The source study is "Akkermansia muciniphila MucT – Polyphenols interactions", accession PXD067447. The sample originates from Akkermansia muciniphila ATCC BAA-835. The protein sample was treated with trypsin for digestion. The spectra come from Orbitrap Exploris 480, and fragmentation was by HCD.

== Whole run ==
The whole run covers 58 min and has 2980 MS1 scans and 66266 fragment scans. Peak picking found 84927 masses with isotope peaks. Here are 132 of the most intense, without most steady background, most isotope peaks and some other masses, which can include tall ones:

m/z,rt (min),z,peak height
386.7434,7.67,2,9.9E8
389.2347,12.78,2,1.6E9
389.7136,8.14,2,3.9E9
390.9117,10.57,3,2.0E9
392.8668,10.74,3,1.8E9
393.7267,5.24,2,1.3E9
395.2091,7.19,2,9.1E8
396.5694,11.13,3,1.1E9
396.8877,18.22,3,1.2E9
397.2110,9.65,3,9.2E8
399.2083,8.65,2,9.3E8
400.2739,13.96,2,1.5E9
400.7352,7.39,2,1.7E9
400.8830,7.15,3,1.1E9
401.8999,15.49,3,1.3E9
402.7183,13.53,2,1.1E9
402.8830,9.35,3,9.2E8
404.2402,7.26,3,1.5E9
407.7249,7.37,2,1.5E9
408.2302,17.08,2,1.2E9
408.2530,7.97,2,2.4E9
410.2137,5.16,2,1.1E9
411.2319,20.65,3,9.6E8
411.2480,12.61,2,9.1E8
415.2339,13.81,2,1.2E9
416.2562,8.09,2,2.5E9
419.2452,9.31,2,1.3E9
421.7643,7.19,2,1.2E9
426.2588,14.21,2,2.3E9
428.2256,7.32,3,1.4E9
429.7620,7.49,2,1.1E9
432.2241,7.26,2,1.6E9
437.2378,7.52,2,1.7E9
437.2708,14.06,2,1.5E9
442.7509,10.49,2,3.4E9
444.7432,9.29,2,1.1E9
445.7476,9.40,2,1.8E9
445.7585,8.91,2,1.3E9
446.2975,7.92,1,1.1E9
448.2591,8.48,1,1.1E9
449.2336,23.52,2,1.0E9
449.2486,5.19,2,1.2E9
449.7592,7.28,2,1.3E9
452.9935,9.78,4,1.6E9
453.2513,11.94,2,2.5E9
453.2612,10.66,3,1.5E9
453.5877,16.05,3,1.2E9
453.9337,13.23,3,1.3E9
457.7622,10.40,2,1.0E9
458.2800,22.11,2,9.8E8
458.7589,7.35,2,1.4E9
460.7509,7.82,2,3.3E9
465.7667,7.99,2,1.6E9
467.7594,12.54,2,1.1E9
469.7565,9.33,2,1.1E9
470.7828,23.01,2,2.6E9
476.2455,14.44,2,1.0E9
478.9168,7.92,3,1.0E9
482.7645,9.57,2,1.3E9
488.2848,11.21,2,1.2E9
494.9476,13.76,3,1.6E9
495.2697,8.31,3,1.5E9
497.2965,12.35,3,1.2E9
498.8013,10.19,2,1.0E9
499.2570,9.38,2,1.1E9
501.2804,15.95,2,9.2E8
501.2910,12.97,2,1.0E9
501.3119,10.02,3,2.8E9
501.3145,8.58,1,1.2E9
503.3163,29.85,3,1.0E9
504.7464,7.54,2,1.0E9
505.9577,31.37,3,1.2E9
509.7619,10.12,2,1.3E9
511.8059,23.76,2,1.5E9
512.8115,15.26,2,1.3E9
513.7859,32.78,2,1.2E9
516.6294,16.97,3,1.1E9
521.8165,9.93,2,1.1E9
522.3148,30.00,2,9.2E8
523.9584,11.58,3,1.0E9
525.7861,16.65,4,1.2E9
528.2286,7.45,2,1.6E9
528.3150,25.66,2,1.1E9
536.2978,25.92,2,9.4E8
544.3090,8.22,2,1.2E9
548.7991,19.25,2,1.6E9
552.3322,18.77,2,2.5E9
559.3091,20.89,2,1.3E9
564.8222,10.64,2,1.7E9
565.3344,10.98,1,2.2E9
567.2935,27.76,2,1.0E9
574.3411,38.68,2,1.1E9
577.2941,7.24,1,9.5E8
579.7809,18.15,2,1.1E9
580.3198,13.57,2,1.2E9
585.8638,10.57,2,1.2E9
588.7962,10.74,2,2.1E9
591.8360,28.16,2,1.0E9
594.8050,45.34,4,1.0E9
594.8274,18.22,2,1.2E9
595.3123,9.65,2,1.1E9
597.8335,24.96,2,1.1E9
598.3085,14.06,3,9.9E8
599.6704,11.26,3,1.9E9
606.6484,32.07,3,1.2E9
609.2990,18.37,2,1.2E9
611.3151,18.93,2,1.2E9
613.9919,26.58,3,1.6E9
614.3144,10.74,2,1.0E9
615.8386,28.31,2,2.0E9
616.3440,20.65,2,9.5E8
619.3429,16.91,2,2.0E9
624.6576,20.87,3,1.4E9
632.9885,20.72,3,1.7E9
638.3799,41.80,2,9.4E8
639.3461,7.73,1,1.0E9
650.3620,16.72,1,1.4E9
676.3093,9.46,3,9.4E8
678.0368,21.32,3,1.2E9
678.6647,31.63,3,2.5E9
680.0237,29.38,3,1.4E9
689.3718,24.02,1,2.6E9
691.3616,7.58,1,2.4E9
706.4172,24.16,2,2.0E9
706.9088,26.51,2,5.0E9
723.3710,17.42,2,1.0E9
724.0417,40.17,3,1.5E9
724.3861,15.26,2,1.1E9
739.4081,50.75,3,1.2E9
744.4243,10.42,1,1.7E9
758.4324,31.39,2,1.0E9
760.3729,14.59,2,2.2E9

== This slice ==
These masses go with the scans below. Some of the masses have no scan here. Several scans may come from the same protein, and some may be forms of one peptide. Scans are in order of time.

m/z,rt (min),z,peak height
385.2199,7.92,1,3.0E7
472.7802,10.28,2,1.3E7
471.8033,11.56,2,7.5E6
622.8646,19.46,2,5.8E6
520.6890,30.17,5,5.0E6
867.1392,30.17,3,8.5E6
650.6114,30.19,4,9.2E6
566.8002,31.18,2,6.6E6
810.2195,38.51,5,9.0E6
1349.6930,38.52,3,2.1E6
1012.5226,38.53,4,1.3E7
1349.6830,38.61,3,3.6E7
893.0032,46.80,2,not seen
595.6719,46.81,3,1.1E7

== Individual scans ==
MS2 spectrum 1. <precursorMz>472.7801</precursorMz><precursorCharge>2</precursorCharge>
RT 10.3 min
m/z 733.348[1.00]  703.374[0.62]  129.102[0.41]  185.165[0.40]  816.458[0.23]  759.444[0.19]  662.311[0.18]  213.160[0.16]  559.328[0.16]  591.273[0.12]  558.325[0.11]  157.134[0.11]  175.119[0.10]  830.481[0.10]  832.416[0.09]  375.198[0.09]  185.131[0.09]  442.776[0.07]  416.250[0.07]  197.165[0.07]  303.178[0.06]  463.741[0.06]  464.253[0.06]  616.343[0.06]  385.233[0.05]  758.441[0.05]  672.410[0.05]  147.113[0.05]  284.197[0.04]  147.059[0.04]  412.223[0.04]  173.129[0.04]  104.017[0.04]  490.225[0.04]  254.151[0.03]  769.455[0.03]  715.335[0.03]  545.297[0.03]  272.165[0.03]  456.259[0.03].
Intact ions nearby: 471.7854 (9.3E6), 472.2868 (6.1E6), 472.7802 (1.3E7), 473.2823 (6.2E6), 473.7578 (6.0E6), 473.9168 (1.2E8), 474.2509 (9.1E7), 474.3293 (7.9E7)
Shortlist: {"KISALEQR": "secure, 99%"}
Source protein: Redoxin domain protein (Amuc_2173, B2UPV2)
Ion assignments: y6 703.374; y7 816.458; y1 175.119; y2 303.178; y5 616.343
Looks chimeric with: LVAATDAER (2+, m/z 473.25): b2 213.160; b3 284.197; y3 375.198; y4 490.225; y5 591.273; y6 662.311; y7 733.348; y8 832.416

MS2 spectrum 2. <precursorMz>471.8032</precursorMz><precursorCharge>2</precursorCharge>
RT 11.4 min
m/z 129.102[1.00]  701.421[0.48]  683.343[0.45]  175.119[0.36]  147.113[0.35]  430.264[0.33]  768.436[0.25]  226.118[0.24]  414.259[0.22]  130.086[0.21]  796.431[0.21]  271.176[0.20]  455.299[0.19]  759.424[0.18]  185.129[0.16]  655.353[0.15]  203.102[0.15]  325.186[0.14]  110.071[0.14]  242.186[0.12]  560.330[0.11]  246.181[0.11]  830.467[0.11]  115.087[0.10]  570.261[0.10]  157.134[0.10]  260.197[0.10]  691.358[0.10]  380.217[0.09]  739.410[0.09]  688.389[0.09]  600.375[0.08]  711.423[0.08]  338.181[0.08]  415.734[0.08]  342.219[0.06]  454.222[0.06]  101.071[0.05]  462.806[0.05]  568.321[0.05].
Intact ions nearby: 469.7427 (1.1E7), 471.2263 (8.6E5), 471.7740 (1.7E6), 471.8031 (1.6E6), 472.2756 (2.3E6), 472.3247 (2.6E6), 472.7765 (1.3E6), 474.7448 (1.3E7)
Shortlist: {"LKTAVPSVK": "secure, 99%"}
Source protein: Redoxin domain protein (Amuc_2173, B2UPV2)
Ion assignments: y1-H2O 129.102; y7 701.421; y1 147.113; y4 430.264; y1-NH3 130.086; b2 242.186; y2 246.181; y6 600.375

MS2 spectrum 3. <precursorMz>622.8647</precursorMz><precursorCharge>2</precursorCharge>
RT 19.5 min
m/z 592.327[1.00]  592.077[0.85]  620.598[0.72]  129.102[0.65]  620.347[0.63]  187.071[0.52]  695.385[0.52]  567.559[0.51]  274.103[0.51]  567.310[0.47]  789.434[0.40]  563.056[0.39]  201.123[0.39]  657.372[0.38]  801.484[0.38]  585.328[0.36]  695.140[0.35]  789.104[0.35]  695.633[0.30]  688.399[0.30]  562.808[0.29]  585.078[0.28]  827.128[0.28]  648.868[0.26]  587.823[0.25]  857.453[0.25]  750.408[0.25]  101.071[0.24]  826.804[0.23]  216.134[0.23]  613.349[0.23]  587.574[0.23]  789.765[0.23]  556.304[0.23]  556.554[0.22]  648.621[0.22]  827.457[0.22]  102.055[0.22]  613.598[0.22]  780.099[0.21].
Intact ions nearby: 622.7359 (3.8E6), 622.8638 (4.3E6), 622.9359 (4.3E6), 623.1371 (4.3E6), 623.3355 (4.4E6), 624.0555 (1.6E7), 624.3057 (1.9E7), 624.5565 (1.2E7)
Shortlist: {"DLSKLADLNKK": "uncertain, 60%"}
Source protein: Redoxin domain protein (Amuc_2173, B2UPV2), if the peptide is right
Ion assignments: y1-H2O 129.102; a2 201.123; y7 801.484; y6 688.399

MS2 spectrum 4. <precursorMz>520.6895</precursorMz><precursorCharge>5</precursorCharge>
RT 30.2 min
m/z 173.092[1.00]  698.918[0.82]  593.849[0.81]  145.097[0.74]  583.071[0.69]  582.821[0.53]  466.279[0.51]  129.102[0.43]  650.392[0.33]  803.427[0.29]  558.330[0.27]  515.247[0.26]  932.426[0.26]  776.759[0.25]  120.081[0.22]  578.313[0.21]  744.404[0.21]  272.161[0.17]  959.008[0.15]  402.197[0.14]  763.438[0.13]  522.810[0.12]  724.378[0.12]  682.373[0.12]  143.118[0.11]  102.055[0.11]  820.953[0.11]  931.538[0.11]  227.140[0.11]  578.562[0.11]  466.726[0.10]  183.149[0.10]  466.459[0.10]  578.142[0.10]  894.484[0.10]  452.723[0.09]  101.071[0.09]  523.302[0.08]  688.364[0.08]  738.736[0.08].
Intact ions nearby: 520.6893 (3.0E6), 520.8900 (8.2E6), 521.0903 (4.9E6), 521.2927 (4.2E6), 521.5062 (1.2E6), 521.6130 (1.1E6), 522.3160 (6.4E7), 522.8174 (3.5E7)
Shortlist: {"TAVPSVKEFDEPLAALKANRDLSK": "secure, 99%"}
Source protein: Redoxin domain protein (Amuc_2173, B2UPV2)
Ion assignments: b2 173.092; y13^2 698.918; y11^2 593.849; a2 145.097; y1-H2O 129.102; y12^2 650.392; y10^2 558.330; y21^3 776.759; F immonium 120.081; y20^3 744.404; b3 272.161; y17^2 959.008; y14^2 763.438; y9^2 522.810; y18^3 682.373; E immonium 102.055; y15^2 820.953; y8 931.538; y21^5 466.459; y16^2 894.484; PSVKEF internal 688.364

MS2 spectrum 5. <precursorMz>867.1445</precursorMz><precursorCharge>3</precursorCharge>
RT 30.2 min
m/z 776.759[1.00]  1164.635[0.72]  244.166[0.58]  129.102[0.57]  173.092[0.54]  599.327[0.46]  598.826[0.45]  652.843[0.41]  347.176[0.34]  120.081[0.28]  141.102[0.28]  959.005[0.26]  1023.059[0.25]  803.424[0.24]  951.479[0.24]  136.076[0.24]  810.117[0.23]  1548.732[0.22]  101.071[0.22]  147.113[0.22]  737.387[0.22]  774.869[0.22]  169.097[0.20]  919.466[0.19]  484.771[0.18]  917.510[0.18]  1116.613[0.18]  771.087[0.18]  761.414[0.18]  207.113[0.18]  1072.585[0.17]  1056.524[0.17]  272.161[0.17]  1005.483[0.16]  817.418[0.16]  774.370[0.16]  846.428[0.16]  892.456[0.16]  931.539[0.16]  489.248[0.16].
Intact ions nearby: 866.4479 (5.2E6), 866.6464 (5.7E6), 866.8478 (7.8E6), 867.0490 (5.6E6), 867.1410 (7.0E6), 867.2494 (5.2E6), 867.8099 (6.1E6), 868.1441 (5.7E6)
The same neutral mass as scan 4, in a different charge state and at about the same time. Recurring here: that scan's b2, b3, y8, y17^2 and y21^3.
Shortlist: {"TAVPSVKEFDEPLAALKANRDLSK": "probable, 90%"}
Source protein: Redoxin domain protein (Amuc_2173, B2UPV2)
Ion assignments: y21^3 776.759; y21^2 1164.635; a3 244.166; y1-H2O 129.102; b2 173.092; F immonium 120.081; y17^2 959.005; y18^2 1023.059; y7 803.424; y1 147.113; y19^2 1072.585; b10-H2O 1056.524; b3 272.161; y8 931.539

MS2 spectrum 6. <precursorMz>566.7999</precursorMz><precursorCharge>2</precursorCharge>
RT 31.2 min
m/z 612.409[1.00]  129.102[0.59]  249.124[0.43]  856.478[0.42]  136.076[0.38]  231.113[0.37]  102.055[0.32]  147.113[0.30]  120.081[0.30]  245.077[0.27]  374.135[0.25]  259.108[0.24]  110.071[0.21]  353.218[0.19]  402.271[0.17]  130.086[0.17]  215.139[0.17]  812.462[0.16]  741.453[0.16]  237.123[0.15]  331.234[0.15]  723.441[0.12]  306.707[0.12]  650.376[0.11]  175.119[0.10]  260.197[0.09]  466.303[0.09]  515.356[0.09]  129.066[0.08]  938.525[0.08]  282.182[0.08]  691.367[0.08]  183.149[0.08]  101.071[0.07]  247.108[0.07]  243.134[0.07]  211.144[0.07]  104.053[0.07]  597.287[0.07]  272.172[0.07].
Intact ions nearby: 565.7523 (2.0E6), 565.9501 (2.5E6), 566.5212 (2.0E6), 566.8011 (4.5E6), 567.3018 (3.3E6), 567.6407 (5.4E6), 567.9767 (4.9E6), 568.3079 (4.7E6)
Shortlist: {"EFDEPLAALK": "secure, 99%"}
Source protein: Redoxin domain protein (Amuc_2173, B2UPV2)
Ion assignments: y6 612.409; y1-H2O 129.102; a2 249.124; y8 856.478; a1 102.055; y1 147.113; F immonium 120.081; DE internal 245.077; b3-H2O 374.135; b2-H2O 259.108; PLAA internal 353.218; y4 402.271; y1-NH3 130.086; y7 741.453; y3 331.234; y7-H2O 723.441; y6^2 306.707; y2 260.197; PLAAL internal 466.303; y5 515.356; PLA internal 282.182; PL-CO internal 183.149; PL internal 211.144

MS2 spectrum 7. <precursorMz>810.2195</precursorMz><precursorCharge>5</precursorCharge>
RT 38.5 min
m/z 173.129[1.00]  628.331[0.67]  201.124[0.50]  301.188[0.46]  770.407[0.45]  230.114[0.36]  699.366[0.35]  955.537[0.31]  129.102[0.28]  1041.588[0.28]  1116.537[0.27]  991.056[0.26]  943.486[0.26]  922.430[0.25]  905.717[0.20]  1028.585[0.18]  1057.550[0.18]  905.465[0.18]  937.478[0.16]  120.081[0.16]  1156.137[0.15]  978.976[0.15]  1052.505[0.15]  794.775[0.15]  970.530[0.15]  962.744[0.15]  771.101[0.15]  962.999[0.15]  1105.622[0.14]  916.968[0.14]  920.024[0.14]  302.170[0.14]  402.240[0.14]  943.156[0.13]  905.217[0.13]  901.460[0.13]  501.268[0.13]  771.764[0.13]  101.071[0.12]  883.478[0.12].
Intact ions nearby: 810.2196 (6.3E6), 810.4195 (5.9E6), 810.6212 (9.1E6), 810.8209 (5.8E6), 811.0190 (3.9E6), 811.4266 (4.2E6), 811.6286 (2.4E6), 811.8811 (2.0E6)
Shortlist: {"SLTQAVDKFTESDNEATQTAAANLKKNLSSLAAPETPGK": "secure, 99%"}
Source protein: Redoxin domain protein (Amuc_2173, B2UPV2)
Ion assignments: a2 173.129; y6 628.331; b2 201.124; y3 301.188; y8 770.407; TQ internal 230.114; y7 699.366; y19^2 955.537; y1-H2O 129.102; y21^2 1041.588; y20^2 991.056; y28^3 iso1 943.486; y11 1057.550; F immonium 120.081; y23^2 1156.137; y24^3 794.775; y10 970.530; y23^3 771.101; y22^2 1105.622; y18^2 920.024; b3 302.170; y4 402.240; y28^3 943.156; b5 501.268; Q immonium 101.071; y9 883.478

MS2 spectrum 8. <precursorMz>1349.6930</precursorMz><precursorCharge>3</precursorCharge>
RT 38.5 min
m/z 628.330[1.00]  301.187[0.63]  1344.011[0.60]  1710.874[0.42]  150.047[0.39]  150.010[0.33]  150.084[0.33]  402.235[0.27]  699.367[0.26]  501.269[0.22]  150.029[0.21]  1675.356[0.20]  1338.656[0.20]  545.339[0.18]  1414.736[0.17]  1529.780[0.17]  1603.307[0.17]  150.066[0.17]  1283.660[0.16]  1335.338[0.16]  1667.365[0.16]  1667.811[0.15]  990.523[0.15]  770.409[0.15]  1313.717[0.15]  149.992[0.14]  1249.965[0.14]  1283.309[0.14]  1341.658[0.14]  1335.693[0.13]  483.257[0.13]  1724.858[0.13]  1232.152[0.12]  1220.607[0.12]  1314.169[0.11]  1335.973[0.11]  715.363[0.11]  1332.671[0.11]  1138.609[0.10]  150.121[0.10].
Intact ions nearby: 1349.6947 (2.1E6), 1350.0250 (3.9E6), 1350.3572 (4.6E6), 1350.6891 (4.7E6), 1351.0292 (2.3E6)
The same neutral mass as scan 7, in a different charge state and at about the same time. The peaks in common include scan 7's b5, y3, y4, y6, y7 and y8.
Shortlist: {"SLTQAVDKFTESDNEATQTAAANLKKNLSSLAAPETPGK": "uncertain, 60%"}
Source protein: Redoxin domain protein (Amuc_2173, B2UPV2), if the peptide is right
Ion assignments: y6 628.330; y3 301.187; parent-NH3^3 1344.011; y4 402.235; y7 699.367; b5 501.269; b9 990.523; y8 770.409; b5-H2O 483.257; b11 1220.607; b7 715.363

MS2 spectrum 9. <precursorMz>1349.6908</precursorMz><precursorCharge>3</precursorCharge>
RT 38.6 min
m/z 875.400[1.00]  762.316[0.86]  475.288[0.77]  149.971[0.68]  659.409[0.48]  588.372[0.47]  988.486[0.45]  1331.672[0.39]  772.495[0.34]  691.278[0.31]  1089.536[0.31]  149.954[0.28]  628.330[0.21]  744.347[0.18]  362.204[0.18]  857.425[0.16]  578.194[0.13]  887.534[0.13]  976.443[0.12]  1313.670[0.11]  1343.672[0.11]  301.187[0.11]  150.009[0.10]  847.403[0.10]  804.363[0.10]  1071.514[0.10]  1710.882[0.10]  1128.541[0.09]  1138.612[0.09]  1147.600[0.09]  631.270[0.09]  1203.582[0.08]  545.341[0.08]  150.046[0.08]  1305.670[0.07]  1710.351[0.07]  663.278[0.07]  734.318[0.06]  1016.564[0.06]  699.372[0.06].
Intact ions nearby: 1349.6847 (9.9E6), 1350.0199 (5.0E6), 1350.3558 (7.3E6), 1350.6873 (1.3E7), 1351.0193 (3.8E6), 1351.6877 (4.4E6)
The same neutral mass as scan 7, at another charge and at about the same time. The peaks in common include scan 7's y3, y6 and y7.
Shortlist: {"SLTQAVDKFTESDNEATQTAAANLKKNLSSLAAPETPGK": "uncertain, 60%"}
Source protein: Redoxin domain protein (Amuc_2173, B2UPV2), if the peptide is right
Ion assignments: y6 628.330; parent-H2O^3 1343.672; y3 301.187; y23-NH3^2 1147.600; b11-NH3 1203.582; b33^2 1710.351; y7 699.372

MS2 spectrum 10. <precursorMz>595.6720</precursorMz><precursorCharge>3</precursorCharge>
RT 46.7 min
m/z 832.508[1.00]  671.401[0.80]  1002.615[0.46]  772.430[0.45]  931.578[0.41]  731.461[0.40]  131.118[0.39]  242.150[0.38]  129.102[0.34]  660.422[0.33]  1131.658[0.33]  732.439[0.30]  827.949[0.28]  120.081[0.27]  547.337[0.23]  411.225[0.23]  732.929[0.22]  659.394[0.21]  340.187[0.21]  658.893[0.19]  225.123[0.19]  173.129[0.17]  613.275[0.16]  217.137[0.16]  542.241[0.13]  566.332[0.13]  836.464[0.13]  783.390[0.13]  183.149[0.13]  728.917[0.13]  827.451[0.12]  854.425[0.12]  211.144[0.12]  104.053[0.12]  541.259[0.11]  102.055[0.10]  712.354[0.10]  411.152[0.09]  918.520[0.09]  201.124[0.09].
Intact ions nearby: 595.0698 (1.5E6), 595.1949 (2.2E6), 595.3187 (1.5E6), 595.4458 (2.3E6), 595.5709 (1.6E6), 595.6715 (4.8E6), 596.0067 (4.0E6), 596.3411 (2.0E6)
Shortlist: {"IQSDPLEAVTAIMRLK": "secure, 99%"}
Source protein: Redoxin domain protein (Amuc_2173, B2UPV2)
Ion assignments: y7 832.508; y12^2 671.401; y9 1002.615; y14^2 772.430; y8 931.578; y6 731.461; b2 242.150; y1-H2O 129.102; y5 660.422; y10 1131.658; y15-NH3^2 827.949; y4 547.337; PLEA internal 411.225; PLE internal 340.187; b2-NH3 225.123; VT-CO internal 173.129; y10^2 566.332; y15^2 836.464; b7 783.390; PL-CO internal 183.149; y13^2 728.917; y15-H2O^2 827.451; b8 854.425; PL internal 211.144; M immonium 104.053; b5 541.259; E immonium 102.055; VT internal 201.124

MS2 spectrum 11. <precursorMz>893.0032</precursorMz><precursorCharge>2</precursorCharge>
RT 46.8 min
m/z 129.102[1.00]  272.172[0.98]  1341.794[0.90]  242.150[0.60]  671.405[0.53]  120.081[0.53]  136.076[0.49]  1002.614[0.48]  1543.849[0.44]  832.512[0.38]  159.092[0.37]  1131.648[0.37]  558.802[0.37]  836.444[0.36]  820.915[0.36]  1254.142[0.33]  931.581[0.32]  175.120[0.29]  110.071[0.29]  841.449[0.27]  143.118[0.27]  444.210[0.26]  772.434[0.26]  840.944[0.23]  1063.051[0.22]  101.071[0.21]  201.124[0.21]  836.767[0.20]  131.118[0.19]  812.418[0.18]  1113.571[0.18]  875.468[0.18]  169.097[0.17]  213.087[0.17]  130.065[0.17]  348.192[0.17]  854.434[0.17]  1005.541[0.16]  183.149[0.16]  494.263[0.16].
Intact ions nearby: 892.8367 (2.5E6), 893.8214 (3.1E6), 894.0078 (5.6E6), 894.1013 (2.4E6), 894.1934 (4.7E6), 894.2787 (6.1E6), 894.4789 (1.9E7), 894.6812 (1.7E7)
Same neutral mass as scan 10, at another charge and at about the same time. Shared peaks include scan 10's b2, b8, y7, y8, y9, y10, y12^2 and y14^2.
Shortlist: {"IQSDPLEAVTAIMRLK": "probable, 90%"}
Source protein: Redoxin domain protein (Amuc_2173, B2UPV2)
Ion assignments: y1-H2O 129.102; y12 1341.794; b2 242.150; y12^2 671.405; y9 1002.614; y14 1543.849; y7 832.512; y10 1131.648; y15^2 836.444; y8 931.581; b4 444.210; y14^2 772.434; Q immonium 101.071; b8 854.434

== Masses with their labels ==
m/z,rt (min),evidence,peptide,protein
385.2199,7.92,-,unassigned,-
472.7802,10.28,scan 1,KISALEQR,Redoxin domain protein (B2UPV2)
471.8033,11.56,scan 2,LKTAVPSVK,Redoxin domain protein (B2UPV2)
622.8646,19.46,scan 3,DLSKLADLNKK (uncertain),"Redoxin domain protein (B2UPV2), if the peptide is right"
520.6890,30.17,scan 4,TAVPSVKEFDEPLAALKANRDLSK,Redoxin domain protein (B2UPV2)
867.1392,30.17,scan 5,TAVPSVKEFDEPLAALKANRDLSK,Redoxin domain protein (B2UPV2)
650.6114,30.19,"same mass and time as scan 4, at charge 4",TAVPSVKEFDEPLAALKANRDLSK,Redoxin domain protein (B2UPV2)
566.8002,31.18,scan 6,EFDEPLAALK,Redoxin domain protein (B2UPV2)
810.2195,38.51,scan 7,SLTQAVDKFTESDNEATQTAAANLKKNLSSLAAPETPGK,Redoxin domain protein (B2UPV2)
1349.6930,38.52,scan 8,SLTQAVDKFTESDNEATQTAAANLKKNLSSLAAPETPGK (uncertain),"Redoxin domain protein (B2UPV2), if the peptide is right"
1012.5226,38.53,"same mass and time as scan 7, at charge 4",SLTQAVDKFTESDNEATQTAAANLKKNLSSLAAPETPGK,Redoxin domain protein (B2UPV2)
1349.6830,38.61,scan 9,SLTQAVDKFTESDNEATQTAAANLKKNLSSLAAPETPGK (uncertain),"Redoxin domain protein (B2UPV2), if the peptide is right"
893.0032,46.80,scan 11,IQSDPLEAVTAIMRLK,Redoxin domain protein (B2UPV2)
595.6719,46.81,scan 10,IQSDPLEAVTAIMRLK,Redoxin domain protein (B2UPV2)

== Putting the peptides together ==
- Scans 1, 2, 4, 5, 6, 7, 10 and 11: 6 peptides of Redoxin domain protein (Amuc_2173, B2UPV2). These scans cover residues 231-270, 277-284 and 298-336 of its 336 residues. Scans 3, 8 and 9 may belong here too.